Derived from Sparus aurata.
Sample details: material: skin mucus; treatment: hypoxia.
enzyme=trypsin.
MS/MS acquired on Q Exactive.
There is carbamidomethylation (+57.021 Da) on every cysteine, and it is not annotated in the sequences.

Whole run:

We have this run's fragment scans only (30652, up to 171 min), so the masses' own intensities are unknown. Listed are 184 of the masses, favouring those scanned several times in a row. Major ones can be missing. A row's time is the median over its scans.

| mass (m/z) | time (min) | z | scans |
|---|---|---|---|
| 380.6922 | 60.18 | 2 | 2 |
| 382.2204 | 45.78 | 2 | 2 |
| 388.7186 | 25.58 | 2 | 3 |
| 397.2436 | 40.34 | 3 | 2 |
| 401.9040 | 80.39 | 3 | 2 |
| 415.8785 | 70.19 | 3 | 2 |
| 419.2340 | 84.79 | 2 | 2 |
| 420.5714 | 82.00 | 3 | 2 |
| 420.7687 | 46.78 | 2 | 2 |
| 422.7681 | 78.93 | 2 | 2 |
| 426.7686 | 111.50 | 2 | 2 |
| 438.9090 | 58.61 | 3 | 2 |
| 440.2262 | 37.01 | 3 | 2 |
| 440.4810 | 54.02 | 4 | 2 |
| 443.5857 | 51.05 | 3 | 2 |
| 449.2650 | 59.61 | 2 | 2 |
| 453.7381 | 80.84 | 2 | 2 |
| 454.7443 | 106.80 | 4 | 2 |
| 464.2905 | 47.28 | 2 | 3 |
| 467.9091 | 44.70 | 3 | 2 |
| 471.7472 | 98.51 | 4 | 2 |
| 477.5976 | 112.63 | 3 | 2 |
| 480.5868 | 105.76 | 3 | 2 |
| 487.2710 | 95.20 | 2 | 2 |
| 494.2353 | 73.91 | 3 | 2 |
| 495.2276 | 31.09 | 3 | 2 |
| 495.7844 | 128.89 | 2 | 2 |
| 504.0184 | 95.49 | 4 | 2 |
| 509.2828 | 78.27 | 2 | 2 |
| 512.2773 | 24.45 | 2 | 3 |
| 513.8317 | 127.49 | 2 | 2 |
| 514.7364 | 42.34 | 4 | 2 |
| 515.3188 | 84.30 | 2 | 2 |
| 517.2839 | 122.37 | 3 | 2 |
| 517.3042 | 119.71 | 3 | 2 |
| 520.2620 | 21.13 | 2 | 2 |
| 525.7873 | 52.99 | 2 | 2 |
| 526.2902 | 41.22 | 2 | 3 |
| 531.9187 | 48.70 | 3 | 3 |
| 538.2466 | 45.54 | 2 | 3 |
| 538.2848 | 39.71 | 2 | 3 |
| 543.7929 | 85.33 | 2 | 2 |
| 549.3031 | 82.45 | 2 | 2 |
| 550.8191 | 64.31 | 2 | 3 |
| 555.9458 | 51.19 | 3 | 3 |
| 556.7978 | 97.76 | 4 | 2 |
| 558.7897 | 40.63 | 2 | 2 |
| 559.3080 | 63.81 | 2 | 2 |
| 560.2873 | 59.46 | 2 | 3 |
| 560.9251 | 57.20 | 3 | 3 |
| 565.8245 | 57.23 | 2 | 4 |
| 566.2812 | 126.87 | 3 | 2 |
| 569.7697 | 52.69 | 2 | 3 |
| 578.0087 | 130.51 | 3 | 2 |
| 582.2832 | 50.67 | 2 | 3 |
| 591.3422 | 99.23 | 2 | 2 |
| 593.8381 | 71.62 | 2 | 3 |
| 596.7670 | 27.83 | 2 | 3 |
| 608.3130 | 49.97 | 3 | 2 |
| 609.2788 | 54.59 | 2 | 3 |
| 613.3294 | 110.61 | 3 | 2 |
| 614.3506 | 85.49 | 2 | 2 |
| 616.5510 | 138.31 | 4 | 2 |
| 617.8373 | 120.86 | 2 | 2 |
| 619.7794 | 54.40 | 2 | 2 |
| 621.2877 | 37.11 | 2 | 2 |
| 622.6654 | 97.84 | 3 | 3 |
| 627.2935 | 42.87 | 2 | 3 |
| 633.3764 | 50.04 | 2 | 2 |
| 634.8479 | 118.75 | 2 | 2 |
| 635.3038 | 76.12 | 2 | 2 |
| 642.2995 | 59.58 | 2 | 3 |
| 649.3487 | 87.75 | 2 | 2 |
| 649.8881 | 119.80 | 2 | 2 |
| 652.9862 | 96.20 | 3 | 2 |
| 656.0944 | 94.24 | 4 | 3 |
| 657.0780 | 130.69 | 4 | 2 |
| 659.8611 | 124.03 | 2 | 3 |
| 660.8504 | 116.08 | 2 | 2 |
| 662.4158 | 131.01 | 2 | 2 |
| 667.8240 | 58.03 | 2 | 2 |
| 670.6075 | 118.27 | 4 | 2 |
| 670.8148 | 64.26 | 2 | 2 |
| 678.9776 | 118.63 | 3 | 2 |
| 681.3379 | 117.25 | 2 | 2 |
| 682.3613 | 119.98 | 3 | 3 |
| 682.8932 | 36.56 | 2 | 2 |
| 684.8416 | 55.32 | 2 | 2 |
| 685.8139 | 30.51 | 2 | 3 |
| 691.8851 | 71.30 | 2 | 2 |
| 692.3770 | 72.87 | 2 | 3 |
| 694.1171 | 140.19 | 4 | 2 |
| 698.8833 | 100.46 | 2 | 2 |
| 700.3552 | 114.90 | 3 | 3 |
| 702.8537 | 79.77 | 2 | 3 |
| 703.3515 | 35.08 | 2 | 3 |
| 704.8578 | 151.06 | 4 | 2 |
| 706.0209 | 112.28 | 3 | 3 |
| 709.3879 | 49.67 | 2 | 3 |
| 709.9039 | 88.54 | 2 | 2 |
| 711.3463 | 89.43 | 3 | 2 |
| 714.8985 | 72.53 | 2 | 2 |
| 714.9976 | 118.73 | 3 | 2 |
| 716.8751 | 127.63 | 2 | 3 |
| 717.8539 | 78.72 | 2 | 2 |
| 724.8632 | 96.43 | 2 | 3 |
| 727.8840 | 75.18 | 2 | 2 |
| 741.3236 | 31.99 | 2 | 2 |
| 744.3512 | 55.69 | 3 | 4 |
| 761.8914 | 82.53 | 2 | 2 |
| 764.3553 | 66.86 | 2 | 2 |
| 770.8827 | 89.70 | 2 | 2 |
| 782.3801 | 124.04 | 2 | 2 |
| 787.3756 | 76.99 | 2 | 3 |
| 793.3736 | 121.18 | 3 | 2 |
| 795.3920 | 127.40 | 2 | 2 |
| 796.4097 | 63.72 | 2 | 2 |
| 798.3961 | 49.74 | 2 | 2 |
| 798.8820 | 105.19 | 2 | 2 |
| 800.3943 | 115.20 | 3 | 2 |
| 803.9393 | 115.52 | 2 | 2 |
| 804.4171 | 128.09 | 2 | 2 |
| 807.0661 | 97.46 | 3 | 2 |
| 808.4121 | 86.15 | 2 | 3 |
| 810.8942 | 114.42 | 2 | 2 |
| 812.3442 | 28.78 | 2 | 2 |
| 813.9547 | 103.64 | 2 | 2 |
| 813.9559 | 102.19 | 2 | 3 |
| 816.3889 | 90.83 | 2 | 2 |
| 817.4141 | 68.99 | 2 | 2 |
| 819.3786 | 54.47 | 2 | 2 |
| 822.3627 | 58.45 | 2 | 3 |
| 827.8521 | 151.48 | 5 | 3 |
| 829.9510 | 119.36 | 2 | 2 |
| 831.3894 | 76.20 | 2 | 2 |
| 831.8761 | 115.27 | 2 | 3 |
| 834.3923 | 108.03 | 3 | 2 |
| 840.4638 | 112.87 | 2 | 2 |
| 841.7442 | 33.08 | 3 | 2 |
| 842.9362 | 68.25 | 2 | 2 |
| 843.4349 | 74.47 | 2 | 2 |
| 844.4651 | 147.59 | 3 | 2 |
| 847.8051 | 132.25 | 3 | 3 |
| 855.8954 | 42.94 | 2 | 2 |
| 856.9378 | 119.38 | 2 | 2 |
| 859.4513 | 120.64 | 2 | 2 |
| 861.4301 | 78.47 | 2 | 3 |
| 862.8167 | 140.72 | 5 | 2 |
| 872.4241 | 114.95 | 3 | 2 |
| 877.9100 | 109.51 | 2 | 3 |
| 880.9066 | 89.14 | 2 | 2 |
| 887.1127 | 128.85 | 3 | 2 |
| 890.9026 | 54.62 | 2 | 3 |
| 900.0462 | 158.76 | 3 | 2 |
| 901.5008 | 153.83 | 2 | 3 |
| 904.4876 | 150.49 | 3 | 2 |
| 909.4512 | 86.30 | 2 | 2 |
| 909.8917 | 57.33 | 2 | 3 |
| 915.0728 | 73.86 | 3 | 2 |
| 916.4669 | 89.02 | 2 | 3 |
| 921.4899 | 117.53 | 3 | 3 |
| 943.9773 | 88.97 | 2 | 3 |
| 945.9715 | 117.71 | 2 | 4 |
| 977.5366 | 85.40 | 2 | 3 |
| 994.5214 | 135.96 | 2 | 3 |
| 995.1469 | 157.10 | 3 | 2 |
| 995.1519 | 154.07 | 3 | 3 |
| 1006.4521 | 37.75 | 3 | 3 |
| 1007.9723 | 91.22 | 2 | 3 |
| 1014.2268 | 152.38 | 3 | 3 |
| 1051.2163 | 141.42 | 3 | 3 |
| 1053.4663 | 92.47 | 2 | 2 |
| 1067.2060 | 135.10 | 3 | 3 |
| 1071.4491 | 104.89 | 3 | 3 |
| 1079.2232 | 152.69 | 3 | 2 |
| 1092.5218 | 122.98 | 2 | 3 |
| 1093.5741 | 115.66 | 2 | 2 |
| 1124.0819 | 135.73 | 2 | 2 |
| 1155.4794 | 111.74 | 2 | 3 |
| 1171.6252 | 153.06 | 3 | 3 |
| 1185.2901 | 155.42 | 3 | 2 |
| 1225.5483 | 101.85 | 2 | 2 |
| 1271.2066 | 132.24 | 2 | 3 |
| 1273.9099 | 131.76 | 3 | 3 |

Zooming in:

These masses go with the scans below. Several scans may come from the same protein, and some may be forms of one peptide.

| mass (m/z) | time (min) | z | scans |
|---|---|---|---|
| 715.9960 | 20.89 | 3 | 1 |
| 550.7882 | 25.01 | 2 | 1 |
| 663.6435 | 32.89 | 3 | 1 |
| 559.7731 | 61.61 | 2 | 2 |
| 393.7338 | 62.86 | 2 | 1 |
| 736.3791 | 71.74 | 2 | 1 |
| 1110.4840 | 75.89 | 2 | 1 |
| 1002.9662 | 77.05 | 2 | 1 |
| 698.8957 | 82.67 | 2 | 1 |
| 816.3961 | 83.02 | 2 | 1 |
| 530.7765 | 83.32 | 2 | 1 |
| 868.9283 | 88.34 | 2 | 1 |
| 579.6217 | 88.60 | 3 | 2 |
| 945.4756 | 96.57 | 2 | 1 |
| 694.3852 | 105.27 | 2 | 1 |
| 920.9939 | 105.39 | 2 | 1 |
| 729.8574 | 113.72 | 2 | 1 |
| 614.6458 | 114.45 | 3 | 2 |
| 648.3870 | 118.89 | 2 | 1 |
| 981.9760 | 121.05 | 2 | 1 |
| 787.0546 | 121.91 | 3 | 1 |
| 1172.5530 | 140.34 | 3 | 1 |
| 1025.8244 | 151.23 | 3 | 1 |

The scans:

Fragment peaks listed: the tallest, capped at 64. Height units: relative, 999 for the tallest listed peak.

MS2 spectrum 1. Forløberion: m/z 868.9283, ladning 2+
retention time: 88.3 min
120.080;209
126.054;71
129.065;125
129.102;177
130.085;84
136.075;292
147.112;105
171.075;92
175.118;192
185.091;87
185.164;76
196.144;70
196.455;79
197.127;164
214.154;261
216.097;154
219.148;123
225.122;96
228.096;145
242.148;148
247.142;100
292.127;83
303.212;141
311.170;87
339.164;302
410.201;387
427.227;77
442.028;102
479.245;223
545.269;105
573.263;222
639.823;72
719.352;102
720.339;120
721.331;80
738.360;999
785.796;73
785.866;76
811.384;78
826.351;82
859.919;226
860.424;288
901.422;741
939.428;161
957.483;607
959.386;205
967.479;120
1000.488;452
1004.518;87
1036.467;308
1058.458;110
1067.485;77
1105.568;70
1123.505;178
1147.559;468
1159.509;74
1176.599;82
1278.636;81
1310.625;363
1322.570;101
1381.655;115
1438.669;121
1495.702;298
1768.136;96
Annotated peaks:
  175.12 y1 +R
  738.36 y7
  901.42 y8 +Y
  1000.49 y9 +V
  1147.56 y10 +F
  1310.63 y11 +Y
  1381.66 y12 +A
  1438.67 y13 +G
  1495.70 y14 +G
  242.15 b2 +QL
  427.23 b5 +GGA
  721.33 y7-NH3
  225.12 b2-NH3
  339.16 b4-NH3
  410.20 b5-NH3
  573.26 b6-NH3
  719.35 b7-H2O
  720.34 b7-NH3
  214.15 a2
  859.92 parent-H2O++
  129.07 internal GA
  216.10 internal GAS
  219.15 internal FV-CO
  247.14 internal FV
  292.13 internal GAY
  120.08 F immonium
  136.08 Y immonium
  860.42 parent-H2O++ isotope
Putative peptide: QLGGAYFVYPGASHNR
Estimated confidence: 99%
Source protein: HD domain-containing protein (LOC115585100, A0A671W541)

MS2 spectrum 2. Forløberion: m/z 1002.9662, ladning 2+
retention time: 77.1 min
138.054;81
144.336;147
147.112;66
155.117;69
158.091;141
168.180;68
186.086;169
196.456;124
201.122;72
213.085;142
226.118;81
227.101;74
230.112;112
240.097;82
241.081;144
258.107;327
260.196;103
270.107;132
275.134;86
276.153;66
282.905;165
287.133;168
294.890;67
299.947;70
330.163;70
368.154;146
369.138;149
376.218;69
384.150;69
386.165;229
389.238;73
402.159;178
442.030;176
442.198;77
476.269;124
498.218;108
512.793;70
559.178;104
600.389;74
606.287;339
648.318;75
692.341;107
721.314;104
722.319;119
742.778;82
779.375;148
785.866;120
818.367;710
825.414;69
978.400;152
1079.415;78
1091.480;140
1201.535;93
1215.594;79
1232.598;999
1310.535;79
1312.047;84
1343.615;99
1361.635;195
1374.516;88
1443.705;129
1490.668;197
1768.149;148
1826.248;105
Annotated peaks:
  147.11 y1 +K
  276.15 y2 +E
  389.24 y3 +L
  476.27 y4 +S
  692.34 y6 +SE
  779.38 y7 +S
  1232.60 y11
  1361.64 y12 +E
  1490.67 y13 +E
  186.09 b2 +NA
  287.13 b3 +T
  402.16 b4 +D
  1343.62 y12-H2O
  270.11 b3-NH3
  384.15 b4-H2O
  498.22 b5-NH3
  158.09 a2
  330.16 internal TDL
Putative peptide: NATDLEEPDLQSSESLEK
Estimated confidence: 99%
Source protein: Replication timing regulatory factor 1 (rif1, A0A671Z0I9)

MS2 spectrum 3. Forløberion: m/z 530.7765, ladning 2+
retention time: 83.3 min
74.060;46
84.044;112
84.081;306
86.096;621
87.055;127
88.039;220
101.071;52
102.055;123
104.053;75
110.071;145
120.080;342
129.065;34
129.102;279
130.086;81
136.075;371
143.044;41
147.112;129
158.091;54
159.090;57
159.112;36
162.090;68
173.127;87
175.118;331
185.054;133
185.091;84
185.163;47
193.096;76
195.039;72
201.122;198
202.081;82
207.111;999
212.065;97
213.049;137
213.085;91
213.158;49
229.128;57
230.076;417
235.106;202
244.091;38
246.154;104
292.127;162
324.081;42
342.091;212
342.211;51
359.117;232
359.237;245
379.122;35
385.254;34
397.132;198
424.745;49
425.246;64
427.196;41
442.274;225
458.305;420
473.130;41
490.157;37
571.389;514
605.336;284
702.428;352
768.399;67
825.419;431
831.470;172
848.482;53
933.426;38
Annotated peaks:
  175.12 y1 +R
  246.15 y2 +A
  359.24 y3 +L
  458.31 y4 +V
  571.39 y5 +L
  702.43 y6 +M
  831.47 y7 +E
  230.08 b2 +DN
  359.12 b3 +E
  490.16 b4 +M
  158.09 y1-NH3
  229.13 y2-NH3
  342.21 y3-NH3
  212.07 b2-H2O
  213.05 b2-NH3
  342.09 b3-NH3
  473.13 b4-NH3
  88.04 a1
  202.08 a2
  185.16 internal LV-CO
  213.16 internal LV
  244.09 internal NE
  84.04 E-H2O immonium
  86.10 L/I immonium
  87.06 N immonium
  102.06 E immonium
  104.05 M immonium
Putative peptide: DNEMLVLAR
Estimated confidence: 99%
Source protein: Small RNA binding exonuclease protection factor La (SSB, A0A671YSQ5)

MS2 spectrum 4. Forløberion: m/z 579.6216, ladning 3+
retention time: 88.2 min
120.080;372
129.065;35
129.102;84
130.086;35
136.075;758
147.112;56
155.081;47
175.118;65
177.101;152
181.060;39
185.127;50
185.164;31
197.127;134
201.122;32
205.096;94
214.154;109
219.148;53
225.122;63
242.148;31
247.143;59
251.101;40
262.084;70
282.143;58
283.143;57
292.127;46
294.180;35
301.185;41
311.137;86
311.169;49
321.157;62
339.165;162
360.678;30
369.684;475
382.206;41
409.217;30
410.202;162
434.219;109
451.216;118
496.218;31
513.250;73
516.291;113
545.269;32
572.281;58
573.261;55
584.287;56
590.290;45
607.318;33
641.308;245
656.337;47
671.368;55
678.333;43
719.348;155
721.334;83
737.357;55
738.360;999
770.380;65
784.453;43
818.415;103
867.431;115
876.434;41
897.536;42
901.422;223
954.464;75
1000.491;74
The same neutral mass as scan 1, at another charge and at about the same time. Shared peaks include that scan's b2, y1, y7, y8 and y9.
Annotated peaks:
  175.12 y1 +R
  513.25 y4 +SHN
  584.29 y5 +A
  641.31 y6 +G
  321.16 y6++
  738.36 y7 +P
  369.68 y7++
  901.42 y8 +Y
  451.22 y8++
  1000.49 y9 +V
  242.15 b2 +QL
  590.29 b6
  737.36 b7 +F
  496.22 y4-NH3
  721.33 y7-NH3
  360.68 y7-H2O++
  225.12 b2-NH3
  282.14 b3-NH3
  339.17 b4-NH3
  409.22 b5-H2O
  410.20 b5-NH3
  572.28 b6-H2O
  573.26 b6-NH3
  719.35 b7-H2O
  818.42 b8-H2O
  214.15 a2
  129.07 internal GA
  155.08 internal PG
  219.15 internal FV-CO
  247.14 internal FV
  283.14 internal YF-CO
  292.13 internal GAY
  311.14 internal YF
  120.08 F immonium
  136.08 Y immonium
Putative peptide: QLGGAYFVYPGASHNR
Estimated confidence: 99%
Source protein: HD domain-containing protein (LOC115585100, A0A671W541)

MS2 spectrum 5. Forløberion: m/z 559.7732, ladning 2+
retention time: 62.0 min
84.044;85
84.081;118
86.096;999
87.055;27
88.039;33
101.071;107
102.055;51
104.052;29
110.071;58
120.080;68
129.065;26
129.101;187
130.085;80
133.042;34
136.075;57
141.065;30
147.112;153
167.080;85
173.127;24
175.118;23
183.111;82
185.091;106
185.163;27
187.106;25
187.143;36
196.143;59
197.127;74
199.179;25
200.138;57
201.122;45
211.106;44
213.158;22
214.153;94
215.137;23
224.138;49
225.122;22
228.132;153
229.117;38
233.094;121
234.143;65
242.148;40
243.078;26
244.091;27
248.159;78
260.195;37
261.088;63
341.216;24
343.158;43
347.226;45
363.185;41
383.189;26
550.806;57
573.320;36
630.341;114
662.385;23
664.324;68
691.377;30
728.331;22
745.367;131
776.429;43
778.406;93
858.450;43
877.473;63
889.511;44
Annotated peaks:
  147.11 y1 +K
  248.16 y2 +T
  363.19 y3 +D
  573.32 y5 +PL
  630.34 y6 +G
  745.37 y7 +D
  858.45 y8 +I
  261.09 b2 +EM
  129.10 y1-H2O
  130.09 y1-NH3
  243.08 b2-H2O
  102.06 a1
  233.09 a2
  201.12 internal ID-CO
  229.12 internal ID
  383.19 internal IDGP
  84.04 E-H2O immonium
  84.08 K-NH3 immonium
  86.10 L/I immonium
  88.04 D immonium
  104.05 M immonium
Putative peptide: EMIDGPLDTK
Estimated confidence: 99%
Source protein: HD domain-containing protein (LOC115585100, A0A671W541)

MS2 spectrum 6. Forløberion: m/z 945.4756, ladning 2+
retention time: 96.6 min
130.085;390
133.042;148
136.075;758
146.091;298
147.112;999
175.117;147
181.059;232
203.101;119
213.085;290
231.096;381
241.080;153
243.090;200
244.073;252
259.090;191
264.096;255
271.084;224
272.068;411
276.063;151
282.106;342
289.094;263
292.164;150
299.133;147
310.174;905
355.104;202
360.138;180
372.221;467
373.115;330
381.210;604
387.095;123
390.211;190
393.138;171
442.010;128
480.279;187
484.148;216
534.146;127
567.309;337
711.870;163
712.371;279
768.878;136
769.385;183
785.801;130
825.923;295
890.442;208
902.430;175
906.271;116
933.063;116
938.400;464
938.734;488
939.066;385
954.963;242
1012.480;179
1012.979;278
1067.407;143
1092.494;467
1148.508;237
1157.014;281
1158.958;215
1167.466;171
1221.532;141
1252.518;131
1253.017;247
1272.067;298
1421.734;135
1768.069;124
Annotated peaks:
  147.11 y1 +K
  372.22 y4 +PGA
  902.43 y9
  130.09 y1-NH3
Putative peptide: LSQTMSLQVMGNVEPGAK
Estimated confidence: 60%
Other possibilities: anything else, probability 40%
Source protein: Uncharacterized LOC115578787 (LOC115578787, A0A671VS94), if the peptide is right

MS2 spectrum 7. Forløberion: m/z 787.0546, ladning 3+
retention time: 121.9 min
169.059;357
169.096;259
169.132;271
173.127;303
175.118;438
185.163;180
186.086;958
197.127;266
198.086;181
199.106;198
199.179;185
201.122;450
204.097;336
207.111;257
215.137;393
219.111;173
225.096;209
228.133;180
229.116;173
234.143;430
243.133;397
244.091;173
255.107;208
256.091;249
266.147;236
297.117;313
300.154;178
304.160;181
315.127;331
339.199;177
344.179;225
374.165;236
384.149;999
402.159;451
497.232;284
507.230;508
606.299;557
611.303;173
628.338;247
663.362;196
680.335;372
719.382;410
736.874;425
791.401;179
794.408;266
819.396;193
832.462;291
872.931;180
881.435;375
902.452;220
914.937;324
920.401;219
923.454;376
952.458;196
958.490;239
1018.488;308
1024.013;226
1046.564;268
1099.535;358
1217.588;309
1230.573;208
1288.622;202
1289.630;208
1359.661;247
Annotated peaks:
  234.14 y2 +SK
  663.36 y7
  794.41 y8 +M
  881.44 y9 +S
  1018.49 y10 +H
  1217.59 y12 +AQ
  1288.62 y13 +A
  1359.66 y14 +A
  680.34 y14++
  736.87 y15++ +I
  315.13 b3 +[+42.0106]-SGQ
  402.16 b4 +S
  201.12 y4-NH3++
  169.06 b2-H2O
  297.12 b3-H2O
  384.15 b4-H2O
  497.23 b5-H2O
  374.17 a4
  1289.63 y13 isotope
Putative peptide: [+42.0106]-SGQSITDRIAAAQHSMTGSAISK
Estimated confidence: 85%
Other possibilities: anything else, probability 15%
Source protein: Phosphatidylinositol-binding clathrin assembly protein (si:ch211-200p22.4, A0A671W062)

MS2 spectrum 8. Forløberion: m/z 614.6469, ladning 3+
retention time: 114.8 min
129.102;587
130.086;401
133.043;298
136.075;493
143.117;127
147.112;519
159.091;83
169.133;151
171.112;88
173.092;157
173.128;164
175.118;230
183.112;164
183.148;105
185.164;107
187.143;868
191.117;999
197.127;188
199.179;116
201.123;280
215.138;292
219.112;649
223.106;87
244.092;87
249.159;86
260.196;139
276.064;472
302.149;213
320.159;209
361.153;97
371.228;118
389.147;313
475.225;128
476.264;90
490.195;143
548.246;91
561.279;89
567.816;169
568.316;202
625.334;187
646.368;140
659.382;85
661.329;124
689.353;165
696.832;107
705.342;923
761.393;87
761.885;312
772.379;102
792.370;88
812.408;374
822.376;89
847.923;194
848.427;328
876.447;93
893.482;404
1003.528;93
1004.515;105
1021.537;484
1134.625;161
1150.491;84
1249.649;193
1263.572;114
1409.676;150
Annotated peaks:
  147.11 y1 +K
  260.20 y2 +L
  659.38 y5 +RDQ
  893.48 y7 +SF
  1021.54 y8 +Q
  1134.63 y9 +I
  567.82 y9++
  1249.65 y10 +D
  625.33 y10++
  1409.68 y11 +C
  705.34 y11++
  761.89 y12++ +L
  812.41 y13++ +T
  847.92 y14++ +A
  219.11 b2 +FA
  320.16 b3 +T
  129.10 y1-H2O
  130.09 y1-NH3
  371.23 y3-NH3
  876.45 y7-NH3
  1003.53 y8-H2O
  1004.52 y8-NH3
  696.83 y11-NH3++
  302.15 b3-H2O
  191.12 a2
  173.09 internal AT
  187.14 internal TL-CO
  197.13 internal TL-H2O
  215.14 internal TL
  244.09 internal DQ
  276.06 internal CD
  389.15 internal LCD
  490.20 internal TLCD
  133.04 C(cam) immonium
  568.32 y9++ isotope
  848.43 y14++ isotope
Putative peptide: FATLCDIQSFRDQLK
Estimated confidence: 99%
Source protein: LIM domain containing preferred translocation partner in lipoma (LPP, A0A671UR65)

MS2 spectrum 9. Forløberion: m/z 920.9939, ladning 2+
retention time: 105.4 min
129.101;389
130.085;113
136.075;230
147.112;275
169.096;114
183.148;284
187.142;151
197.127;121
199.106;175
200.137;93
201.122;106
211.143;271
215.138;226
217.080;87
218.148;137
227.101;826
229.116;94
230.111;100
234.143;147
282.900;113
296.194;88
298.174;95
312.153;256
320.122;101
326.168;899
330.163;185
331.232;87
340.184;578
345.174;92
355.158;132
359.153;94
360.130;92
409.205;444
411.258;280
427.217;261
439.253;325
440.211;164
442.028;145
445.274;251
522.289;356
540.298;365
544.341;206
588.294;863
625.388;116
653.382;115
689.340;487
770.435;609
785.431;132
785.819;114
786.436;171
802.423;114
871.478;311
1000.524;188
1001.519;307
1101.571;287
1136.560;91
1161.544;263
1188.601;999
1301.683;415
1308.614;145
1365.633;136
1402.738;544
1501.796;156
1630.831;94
Annotated peaks:
  147.11 y1 +K
  218.15 y2 +A
  331.23 y3 +L
  445.27 y4 +N
  544.34 y5 +V
  770.44 y7 +PE
  871.48 y8 +T
  1000.52 y9 +E
  1101.57 y10 +T
  1188.60 y11 +S
  1301.68 y12 +I
  1402.74 y13 +T
  1501.80 y14 +V
  1630.83 y15 +E
  211.14 b2 +LP
  340.18 b3 +E
  439.25 b4 +V
  540.30 b5 +T
  653.38 b6 +I
  129.10 y1-H2O
  130.09 y1-NH3
  200.14 y2-H2O
  201.12 y2-NH3
  522.29 b5-H2O
  183.15 a2
  411.26 a4
  625.39 a6
  199.11 internal TP
  227.10 internal PE
  229.12 internal EV
  326.17 internal PEV
  427.22 internal PEVT
  440.21 internal PEVN
Putative peptide: LPEVTISTETPEVNLAK
Estimated confidence: 90%
Source protein: Ribosomal RNA-processing protein 43 (EXOSC8, A0A671WR26)
Probably co-isolated: LTDFGFCAQITPEQSK, 2+, precursor 921.44. Ions: b2 215.14, y2 234.14, b3 330.16, y5 588.29, y6 689.34, y7 802.42, y9 1001.52, y10 1161.54, y11 1308.61, y12 1365.63

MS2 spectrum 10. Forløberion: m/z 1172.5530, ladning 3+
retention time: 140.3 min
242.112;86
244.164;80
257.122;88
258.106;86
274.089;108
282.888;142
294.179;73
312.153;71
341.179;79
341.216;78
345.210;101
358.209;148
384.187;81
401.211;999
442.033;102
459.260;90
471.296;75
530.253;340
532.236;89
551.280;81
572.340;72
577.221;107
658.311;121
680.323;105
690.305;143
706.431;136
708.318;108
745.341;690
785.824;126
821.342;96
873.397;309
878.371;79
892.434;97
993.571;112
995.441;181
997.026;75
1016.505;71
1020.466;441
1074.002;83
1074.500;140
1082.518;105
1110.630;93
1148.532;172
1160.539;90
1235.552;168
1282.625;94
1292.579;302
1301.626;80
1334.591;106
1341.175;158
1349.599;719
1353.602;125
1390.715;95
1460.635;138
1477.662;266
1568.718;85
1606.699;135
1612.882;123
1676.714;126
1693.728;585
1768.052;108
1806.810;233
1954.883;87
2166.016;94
Annotated peaks:
  401.21 y3 +PER
  530.25 y4 +E
  658.31 y5 +Q
  745.34 y6 +S
  873.40 y7 +Q
  1020.47 y8 +F
  1148.53 y9 +Q
  1235.55 y10 +S
  1292.58 y11 +G
  1349.60 y12 +G
  1477.66 y13 +Q
  1606.70 y14 +E
  1693.73 y15 +S
  1806.81 y16 +I
  1082.52 y19++ +PLF
  708.32 b7
  995.44 b10 +MGV
  384.19 y3-NH3
  1460.64 y13-NH3
  1676.71 y15-NH3
  1074.00 y19-NH3++
  1301.63 y23-H2O++
  577.22 b6-H2O
  690.31 b7-H2O
  821.34 b8-H2O
  878.37 b9-H2O
  1334.59 b13-H2O
  680.32 a7
  257.12 internal QQ
  258.11 internal EQ
  358.21 internal PLF
  459.26 internal TPLF
  471.30 internal PLFI
  1074.50 y19-NH3++ isotope
Putative peptide: SFSSEGIMGVQQTPLFISEQGGSQFQSQEPER
Estimated confidence: 99%
Source protein: Uncharacterized LOC115578787 (LOC115578787, A0A671VS94)

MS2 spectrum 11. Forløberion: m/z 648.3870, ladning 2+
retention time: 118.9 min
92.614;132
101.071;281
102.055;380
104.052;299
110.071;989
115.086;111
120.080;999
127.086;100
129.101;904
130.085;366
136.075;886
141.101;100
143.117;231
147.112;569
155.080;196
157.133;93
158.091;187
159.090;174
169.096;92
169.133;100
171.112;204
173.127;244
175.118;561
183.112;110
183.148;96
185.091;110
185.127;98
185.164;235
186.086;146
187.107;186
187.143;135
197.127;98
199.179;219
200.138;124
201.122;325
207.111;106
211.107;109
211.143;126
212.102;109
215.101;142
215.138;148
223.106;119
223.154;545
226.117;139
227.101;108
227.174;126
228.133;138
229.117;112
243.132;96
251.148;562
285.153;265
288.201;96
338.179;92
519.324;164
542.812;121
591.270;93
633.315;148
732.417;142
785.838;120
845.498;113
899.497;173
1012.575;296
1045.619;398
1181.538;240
Annotated peaks:
  147.11 y1 +K
  732.42 y7
  845.50 y8 +I
  1045.62 y10 +SI
  251.15 b2 +HL
  338.18 b3 +S
  129.10 y1-H2O
  130.09 y1-NH3
  223.15 a2
  110.07 H immonium
Putative peptide: HLSIISLASNLK
Estimated confidence: 90%
Source protein: COP9 constitutive photomorphogenic homolog subunit 7A (COPS7A, A0A671YEV1)

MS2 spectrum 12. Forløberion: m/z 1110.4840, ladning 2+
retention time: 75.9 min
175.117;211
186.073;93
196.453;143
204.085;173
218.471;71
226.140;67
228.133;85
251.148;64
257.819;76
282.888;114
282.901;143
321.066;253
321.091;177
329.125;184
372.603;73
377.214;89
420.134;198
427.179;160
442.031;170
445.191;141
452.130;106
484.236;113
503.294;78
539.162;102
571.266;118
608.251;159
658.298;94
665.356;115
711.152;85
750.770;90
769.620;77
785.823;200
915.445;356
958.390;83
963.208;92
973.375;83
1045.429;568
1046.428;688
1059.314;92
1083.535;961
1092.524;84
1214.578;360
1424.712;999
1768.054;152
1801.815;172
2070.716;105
Annotated peaks:
  175.12 y1 +R
  915.45 y8
  1083.54 y10 +PA
  1214.58 y11 +M
  1424.71 y13 +PI
  321.07 b2 +CC
  420.13 b3 +V
Putative peptide: CCVCSEPIMPAPGQEETVR
Estimated confidence: 90%
Source protein: LIM domain containing preferred translocation partner in lipoma (LPP, A0A671UR65)

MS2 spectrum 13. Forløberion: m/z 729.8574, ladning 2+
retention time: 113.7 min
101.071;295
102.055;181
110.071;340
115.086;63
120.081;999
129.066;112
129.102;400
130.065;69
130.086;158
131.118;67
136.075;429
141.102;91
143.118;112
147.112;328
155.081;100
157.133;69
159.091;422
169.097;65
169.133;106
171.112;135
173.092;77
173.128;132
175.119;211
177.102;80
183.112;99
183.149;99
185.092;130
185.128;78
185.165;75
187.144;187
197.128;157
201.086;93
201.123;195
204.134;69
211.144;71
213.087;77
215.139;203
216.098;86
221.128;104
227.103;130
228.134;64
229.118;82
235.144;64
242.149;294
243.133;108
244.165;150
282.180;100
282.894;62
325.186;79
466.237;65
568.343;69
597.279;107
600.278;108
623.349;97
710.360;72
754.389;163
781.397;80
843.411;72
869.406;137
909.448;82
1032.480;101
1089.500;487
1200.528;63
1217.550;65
Annotated peaks:
  175.12 y1 +R
  623.35 y5
  754.39 y6 +M
  1032.48 y8 +YD
  1089.50 y9 +G
  1217.55 y10 +Q
  129.07 b2 +GA
  242.15 b3 +L
  1200.53 y10-NH3
  600.28 y10-H2O++
  101.07 a2
  120.08 F immonium
  136.08 Y immonium
Putative peptide: GALQGYDMSTFIR
Estimated confidence: 99%
Source protein: Phosphatidylinositol-binding clathrin assembly protein (si:ch211-200p22.4, A0A671W062)
Probably co-isolated: SQGNALIPDSPAEQALMYQR, 3+, precursor 730.36. Ions: b2 216.10, y3 466.24, y4 597.28, y5 710.36, y6 781.40

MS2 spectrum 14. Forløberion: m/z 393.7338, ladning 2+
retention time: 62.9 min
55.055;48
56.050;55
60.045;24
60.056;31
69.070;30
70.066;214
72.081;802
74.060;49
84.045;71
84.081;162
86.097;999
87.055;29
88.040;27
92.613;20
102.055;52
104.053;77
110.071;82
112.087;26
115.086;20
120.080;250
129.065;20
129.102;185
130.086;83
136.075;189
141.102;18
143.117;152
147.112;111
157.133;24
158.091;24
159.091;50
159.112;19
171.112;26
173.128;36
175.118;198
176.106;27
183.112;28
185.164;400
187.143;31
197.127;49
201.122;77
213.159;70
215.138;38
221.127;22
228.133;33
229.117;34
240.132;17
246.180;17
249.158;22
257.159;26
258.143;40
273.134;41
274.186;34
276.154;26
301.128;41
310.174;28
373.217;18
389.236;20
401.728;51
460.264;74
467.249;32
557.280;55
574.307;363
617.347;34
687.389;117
Annotated peaks:
  147.11 y1 +K
  574.31 y5
  687.39 y6 +L
  213.16 b2 +VL
  129.10 y1-H2O
  130.09 y1-NH3
  557.28 y5-NH3
  185.16 a2
  70.07 P immonium
  72.08 V immonium
  84.08 K-NH3 immonium
  86.10 L/I immonium
Putative peptide: VLICGPK
Estimated confidence: 65%
Other possibilities: anything else, probability 35%
Source protein: Ribonuclease, RNase K a (RNASEK, A0A671XP68), if the peptide is right

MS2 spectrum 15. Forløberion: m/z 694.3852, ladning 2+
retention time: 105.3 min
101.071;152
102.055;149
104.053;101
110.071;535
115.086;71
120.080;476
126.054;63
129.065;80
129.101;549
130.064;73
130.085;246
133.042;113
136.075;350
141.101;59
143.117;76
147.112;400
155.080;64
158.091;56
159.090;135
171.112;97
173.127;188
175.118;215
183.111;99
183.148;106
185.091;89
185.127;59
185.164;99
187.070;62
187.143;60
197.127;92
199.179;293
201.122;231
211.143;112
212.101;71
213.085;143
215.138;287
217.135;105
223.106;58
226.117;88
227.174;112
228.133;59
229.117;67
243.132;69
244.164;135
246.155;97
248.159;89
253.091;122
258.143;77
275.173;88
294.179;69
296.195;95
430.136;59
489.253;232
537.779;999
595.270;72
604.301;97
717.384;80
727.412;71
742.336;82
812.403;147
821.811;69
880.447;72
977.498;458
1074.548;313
Annotated peaks:
  175.12 y1 +R
  246.16 y2 +A
  604.30 y5 +TQE
  717.38 y6 +L
  880.45 y7 +Y
  977.50 y8 +P
  489.25 y8++
  1074.55 y9 +P
  537.78 y9++
  201.12 b2 +LS
  158.09 y1-NH3
  183.11 b2-H2O
  296.20 b3-H2O
  173.13 a2
  101.07 Q immonium
  102.06 E immonium
  136.08 Y immonium
Putative peptide: LSLPPYLTQEAR
Estimated confidence: 99%
Source protein: Ribosomal protein S6 kinase (RPS6KB1, A0A671V4D7)

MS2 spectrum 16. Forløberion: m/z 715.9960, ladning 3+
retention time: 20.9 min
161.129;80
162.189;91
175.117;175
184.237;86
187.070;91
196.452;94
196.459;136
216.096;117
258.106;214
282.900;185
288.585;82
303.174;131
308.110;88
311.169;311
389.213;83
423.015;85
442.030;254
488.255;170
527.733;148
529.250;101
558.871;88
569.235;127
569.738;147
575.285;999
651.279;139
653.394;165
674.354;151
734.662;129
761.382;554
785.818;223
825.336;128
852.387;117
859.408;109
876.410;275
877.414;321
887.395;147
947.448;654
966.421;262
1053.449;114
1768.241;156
Annotated peaks:
  175.12 y1 +R
  303.17 y2 +Q
  488.26 y4 +NA
  575.29 y5 +S
  674.35 y6 +V
  761.38 y7 +S
  876.41 y8 +D
  947.45 y9 +A
  187.07 b2 +EG
  258.11 b3 +A
  529.25 y10-H2O++
  852.39 b9-H2O
  966.42 b10-H2O
  1053.45 b11-H2O
  216.10 internal TN
Putative peptide: EGAVSSHTTNSQADSVSNAQR
Estimated confidence: 99%
Source protein: Si:dkeyp-115e12.6 (si:dkeyp-115e12.6, A0A671XIH2)

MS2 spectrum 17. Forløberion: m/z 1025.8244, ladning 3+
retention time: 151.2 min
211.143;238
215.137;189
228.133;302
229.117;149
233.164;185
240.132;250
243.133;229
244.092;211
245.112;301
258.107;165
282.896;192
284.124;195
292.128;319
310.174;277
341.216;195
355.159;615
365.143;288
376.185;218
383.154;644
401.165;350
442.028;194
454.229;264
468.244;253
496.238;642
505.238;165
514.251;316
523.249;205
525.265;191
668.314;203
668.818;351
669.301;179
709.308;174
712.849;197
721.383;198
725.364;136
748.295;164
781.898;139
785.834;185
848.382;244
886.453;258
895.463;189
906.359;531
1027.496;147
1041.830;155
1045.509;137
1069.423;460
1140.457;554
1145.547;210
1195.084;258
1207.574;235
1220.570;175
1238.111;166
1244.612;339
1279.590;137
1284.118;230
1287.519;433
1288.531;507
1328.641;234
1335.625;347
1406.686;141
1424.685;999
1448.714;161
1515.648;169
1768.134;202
Annotated peaks:
  310.17 y2 +YK
  748.30 y5 +YCD
  906.36 y7 +GT
  1069.42 y8 +Y
  1140.46 y9 +A
  1287.52 y10 +F
  243.13 b2 +EL
  848.38 b8
  1207.57 b11 +PVY
  1335.63 b12 +Q
  668.31 b12++
  1448.71 b13 +L
  514.25 b10-NH3++
  886.45 b16-NH3++
  215.14 a2
  292.13 internal AYG
  341.22 internal LLN
  1288.53 y10 isotope
Putative peptide: ELENGPHAPVYQLLNLFAYGTYCDYK
Estimated confidence: 90%
Source protein: COP9 constitutive photomorphogenic homolog subunit 7A (COPS7A, A0A671YEV1)

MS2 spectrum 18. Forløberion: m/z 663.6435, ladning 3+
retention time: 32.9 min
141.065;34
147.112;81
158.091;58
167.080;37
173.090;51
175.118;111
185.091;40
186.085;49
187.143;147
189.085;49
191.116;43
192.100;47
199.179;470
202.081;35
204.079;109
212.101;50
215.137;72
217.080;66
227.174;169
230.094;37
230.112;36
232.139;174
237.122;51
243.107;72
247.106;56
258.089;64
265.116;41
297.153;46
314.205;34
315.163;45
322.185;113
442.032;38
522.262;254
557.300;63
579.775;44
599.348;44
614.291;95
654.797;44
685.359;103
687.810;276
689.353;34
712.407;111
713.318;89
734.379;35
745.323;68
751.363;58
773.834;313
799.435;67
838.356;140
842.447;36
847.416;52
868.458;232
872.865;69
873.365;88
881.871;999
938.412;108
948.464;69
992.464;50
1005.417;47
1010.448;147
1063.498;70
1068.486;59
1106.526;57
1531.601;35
Annotated peaks:
  175.12 y1 +R
  232.14 y2 +G
  557.30 y5 +PVE
  685.36 y6 +Q
  522.26 y9++ +SRD
  579.78 y10++ +D
  687.81 y12++ +SE
  745.32 y13++ +D
  773.83 y14++ +G
  838.36 y15++ +E
  881.87 y16++ +S
  938.41 y17++ +L
  227.17 b2 +LL
  314.21 b3 +S
  158.09 y1-NH3
  872.87 y16-H2O++
  873.37 y16-NH3++
  199.18 a2
  189.09 internal SE-CO
  217.08 internal SE
Putative peptide: LLSEGDSEDSRDQPVEGR
Estimated confidence: 99%
Source protein: RING-type E3 ubiquitin transferase (RNF123, A0A671W3P9)

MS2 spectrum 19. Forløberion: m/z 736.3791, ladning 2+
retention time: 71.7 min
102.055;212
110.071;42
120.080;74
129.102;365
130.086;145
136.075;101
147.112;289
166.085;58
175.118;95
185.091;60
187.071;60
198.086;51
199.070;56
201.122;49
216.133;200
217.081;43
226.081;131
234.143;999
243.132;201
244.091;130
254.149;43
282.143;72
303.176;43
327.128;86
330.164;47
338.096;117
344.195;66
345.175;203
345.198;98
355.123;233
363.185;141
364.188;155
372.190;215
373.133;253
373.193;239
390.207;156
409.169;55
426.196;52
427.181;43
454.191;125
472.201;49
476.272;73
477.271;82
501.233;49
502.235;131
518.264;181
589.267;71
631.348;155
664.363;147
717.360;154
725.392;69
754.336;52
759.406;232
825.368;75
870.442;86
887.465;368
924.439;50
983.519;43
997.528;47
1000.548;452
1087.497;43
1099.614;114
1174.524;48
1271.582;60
Annotated peaks:
  175.12 y1 +R
  303.18 y2 +Q
  390.21 y3 +S
  518.26 y4 +Q
  631.35 y5 +L
  759.41 y6 +Q
  887.47 y7 +Q
  1000.55 y8 +L
  1099.61 y9 +V
  244.09 b2 +EN
  373.13 b3 +E
  472.20 b4 +V
  501.23 y4-NH3
  870.44 y7-NH3
  983.52 y8-NH3
  226.08 b2-H2O
  355.12 b3-H2O
  454.19 b4-H2O
  102.06 a1
Putative peptide: ENEVLQQLQSQR
Estimated confidence: 99%
Source protein: Epidermal growth factor receptor pathway substrate 15 (EPS15, A0A671VFY9)
Probably co-isolated: TTPSYVAFTDSER, 2+, precursor 737.34. Ions: y6 754.34, y7 825.37, y8 924.44, y9 1087.50, y10 1174.52, y11 1271.58

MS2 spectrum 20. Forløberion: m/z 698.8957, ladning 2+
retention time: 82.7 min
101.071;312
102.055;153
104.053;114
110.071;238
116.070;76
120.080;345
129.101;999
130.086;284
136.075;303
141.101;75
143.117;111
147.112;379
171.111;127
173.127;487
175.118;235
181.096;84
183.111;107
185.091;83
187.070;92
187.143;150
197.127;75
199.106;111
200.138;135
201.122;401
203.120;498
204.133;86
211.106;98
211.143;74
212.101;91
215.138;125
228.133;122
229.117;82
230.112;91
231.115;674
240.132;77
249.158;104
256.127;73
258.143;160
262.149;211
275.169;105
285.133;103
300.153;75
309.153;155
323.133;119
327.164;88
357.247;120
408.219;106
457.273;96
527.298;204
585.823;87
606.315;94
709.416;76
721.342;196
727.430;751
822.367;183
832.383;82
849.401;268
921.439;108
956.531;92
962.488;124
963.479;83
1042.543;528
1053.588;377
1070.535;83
Annotated peaks:
  147.11 y1 +K
  727.43 y7
  956.53 y9 +TQ
  1053.59 y10 +P
  527.30 y10++
  231.12 b2 +MV
  129.10 y1-H2O
  130.09 y1-NH3
  709.42 y7-H2O
  203.12 a2
  309.15 internal PTQ-H2O
  327.16 internal PTQ
  101.07 Q immonium
  104.05 M immonium
Putative peptide: MVIPTQPPLTATK
Estimated confidence: 90%
Source protein: LIM domain containing preferred translocation partner in lipoma (LPP, A0A671UR65)

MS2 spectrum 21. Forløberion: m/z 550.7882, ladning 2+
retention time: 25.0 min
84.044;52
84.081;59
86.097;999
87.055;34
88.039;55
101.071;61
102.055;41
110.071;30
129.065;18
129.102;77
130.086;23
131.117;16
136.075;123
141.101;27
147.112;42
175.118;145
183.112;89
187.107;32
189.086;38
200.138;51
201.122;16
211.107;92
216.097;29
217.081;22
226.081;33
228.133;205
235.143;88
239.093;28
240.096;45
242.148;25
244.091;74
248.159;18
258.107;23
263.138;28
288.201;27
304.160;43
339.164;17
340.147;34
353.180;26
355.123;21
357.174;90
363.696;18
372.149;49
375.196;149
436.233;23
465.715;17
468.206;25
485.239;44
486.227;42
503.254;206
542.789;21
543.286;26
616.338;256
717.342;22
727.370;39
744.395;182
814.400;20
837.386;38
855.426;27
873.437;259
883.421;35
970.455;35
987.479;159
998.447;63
Annotated peaks:
  175.12 y1 +R
  375.20 y3 +Q[+0.9840]A
  503.25 y4 +Q
  616.34 y5 +I
  744.40 y6 +Q
  873.44 y7 +E
  987.48 y8 +N
  228.13 b2 +LN
  357.17 b3 +E
  486.23 y4-NH3
  727.37 y6-NH3
  970.46 y8-NH3
  211.11 b2-NH3
  339.16 b3-H2O
  340.15 b3-NH3
  468.21 b4-NH3
  200.14 a2
  216.10 internal NE-CO
  226.08 internal NE-H2O
  240.10 internal EQ-H2O
  242.15 internal QI
  244.09 internal NE
  258.11 internal EQ
  372.15 internal NEQ
  84.04 E-H2O immonium
  86.10 L/I immonium
  87.06 N immonium
  101.07 Q immonium
  102.06 E immonium
Putative peptide: LNEQIQQ[+0.9840]AR
Estimated confidence: 60%
Other possibilities: LNQEIQQ[+0.9840]AR, probability 10%; anything else, probability 30%
The peaks leave doubt about the order of one residue pair.

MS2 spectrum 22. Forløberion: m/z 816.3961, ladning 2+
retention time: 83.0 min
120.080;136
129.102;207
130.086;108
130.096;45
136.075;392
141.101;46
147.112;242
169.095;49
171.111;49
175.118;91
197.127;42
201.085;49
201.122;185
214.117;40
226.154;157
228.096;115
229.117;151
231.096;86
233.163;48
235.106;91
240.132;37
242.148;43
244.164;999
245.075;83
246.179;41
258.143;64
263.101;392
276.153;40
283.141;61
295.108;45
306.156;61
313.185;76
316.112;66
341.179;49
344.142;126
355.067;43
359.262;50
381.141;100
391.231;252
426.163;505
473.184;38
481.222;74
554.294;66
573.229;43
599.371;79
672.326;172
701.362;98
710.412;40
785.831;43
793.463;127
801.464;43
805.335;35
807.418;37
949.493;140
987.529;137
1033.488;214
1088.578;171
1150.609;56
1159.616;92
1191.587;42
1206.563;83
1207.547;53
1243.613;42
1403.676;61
Annotated peaks:
  147.11 y1 +K
  246.18 y2 +V
  359.26 y3 +I
  801.46 y7
  987.53 y9 +GE
  1088.58 y10 +T
  1159.62 y11 +A
  1403.68 y13 +DE
  229.12 b2 +VE
  344.14 b3 +D
  473.18 b4 +E
  129.10 y1-H2O
  130.09 y1-NH3
  201.12 a2
Putative peptide: VEDEATGEVDDIIVK
Estimated confidence: 90%
Source protein: Transcriptional repressor CTCF (CTCF, A0A671YNQ7)

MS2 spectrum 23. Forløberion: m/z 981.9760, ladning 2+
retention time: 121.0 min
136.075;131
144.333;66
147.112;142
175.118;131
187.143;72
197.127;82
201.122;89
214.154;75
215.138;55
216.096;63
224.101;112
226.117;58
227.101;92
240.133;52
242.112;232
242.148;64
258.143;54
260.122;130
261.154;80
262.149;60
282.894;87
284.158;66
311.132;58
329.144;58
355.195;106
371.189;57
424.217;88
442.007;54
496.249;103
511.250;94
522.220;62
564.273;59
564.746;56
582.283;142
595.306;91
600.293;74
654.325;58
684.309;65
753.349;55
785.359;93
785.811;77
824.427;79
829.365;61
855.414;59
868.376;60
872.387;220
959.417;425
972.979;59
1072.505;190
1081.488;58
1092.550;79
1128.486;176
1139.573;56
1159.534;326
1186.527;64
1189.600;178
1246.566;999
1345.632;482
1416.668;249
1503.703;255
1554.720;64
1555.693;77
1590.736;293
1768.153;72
Annotated peaks:
  175.12 y1 +R
  262.15 y2 +S
  496.25 y4 +SF
  684.31 y6 +GM
  785.36 y7 +T
  872.39 y8 +S
  959.42 y9 +S
  1072.51 y10 +L
  1159.53 y11 +S
  1246.57 y12 +S
  1345.63 y13 +V
  1416.67 y14 +A
  1503.70 y15 +S
  1590.74 y16 +S
  260.12 b3 +AST
  1554.72 b17
  242.11 b3-H2O
  355.20 b4-H2O
  600.29 b7-H2O
  187.14 internal TL-CO
  197.13 internal TL-H2O
  201.12 internal LS
  215.14 internal TL
  240.13 internal SAV-H2O
  258.14 internal SAV
Putative peptide: ASTLSSAVSSLSSTGMSFSR
Estimated confidence: 99%
Source protein: Phosphatidylinositol-binding clathrin assembly protein (si:ch211-200p22.4, A0A671W062)

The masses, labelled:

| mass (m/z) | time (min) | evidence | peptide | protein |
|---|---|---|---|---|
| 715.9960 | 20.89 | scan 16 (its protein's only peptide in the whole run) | EGAVSSHTTNSQADSVSNAQR | si:dkeyp-115e12.6 (rests on one peptide) |
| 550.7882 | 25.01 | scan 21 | LNEQIQQ[+0.9840]AR (uncertain) | - |
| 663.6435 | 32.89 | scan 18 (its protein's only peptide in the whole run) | LLSEGDSEDSRDQPVEGR | RNF123 (rests on one peptide) |
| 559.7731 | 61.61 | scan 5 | EMIDGPLDTK | HD domain-containing protein (A0A671W541) |
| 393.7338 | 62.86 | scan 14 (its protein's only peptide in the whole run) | VLICGPK (uncertain) | RNASEK, if the peptide is right (rests on one peptide) |
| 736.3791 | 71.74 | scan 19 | ENEVLQQLQSQR | EPS15 |
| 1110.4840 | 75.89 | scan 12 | CCVCSEPIMPAPGQEETVR | LPP |
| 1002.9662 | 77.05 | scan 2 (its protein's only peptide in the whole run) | NATDLEEPDLQSSESLEK | rif1 (rests on one peptide) |
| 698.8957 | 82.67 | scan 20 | MVIPTQPPLTATK | LPP |
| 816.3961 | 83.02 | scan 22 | VEDEATGEVDDIIVK | CTCF |
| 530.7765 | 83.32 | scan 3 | DNEMLVLAR | SSB |
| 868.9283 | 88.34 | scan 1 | QLGGAYFVYPGASHNR | HD domain-containing protein (A0A671W541) |
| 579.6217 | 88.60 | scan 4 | QLGGAYFVYPGASHNR | HD domain-containing protein (A0A671W541) |
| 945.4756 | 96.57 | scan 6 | LSQTMSLQVMGNVEPGAK (uncertain) | Uncharacterized LOC115578787 (A0A671VS94), if the peptide is right |
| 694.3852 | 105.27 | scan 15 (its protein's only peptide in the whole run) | LSLPPYLTQEAR | RPS6KB1 (rests on one peptide) |
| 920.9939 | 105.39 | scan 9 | LPEVTISTETPEVNLAK | EXOSC8 |
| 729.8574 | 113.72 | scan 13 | GALQGYDMSTFIR | si:ch211-200p22.4 |
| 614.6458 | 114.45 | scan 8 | FATLCDIQSFRDQLK | LPP |
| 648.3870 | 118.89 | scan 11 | HLSIISLASNLK | COPS7A |
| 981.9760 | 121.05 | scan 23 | ASTLSSAVSSLSSTGMSFSR | si:ch211-200p22.4 |
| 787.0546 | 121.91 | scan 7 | [+42.0106]-SGQSITDRIAAAQHSMTGSAISK | si:ch211-200p22.4 |
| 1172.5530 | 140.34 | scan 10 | SFSSEGIMGVQQTPLFISEQGGSQFQSQEPER | Uncharacterized LOC115578787 (A0A671VS94) |
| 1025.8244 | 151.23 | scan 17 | ELENGPHAPVYQLLNLFAYGTYCDYK | COPS7A |

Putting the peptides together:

- Scans 1, 4 and 5: 2 peptides of HD domain-containing protein (LOC115585100, A0A671W541). These scans cover residues 60-75 and 185-194 of its 473 residues.
- Scans 7, 13 and 23: 3 peptides of Phosphatidylinositol-binding clathrin assembly protein (si:ch211-200p22.4, A0A671W062). These scans cover residues 2-24, 113-125 and 299-318 of its 632 residues.
- Scans 8, 12 and 20: 3 peptides of LIM domain containing preferred translocation partner in lipoma (LPP, A0A671UR65). These scans cover residues 157-169, 489-507 and 659-673 of its 728 residues.
- Scans 11 and 17: 2 peptides of COP9 constitutive photomorphogenic homolog subunit 7A (COPS7A, A0A671YEV1). These scans cover residues 41-66 and 85-96 of its 268 residues.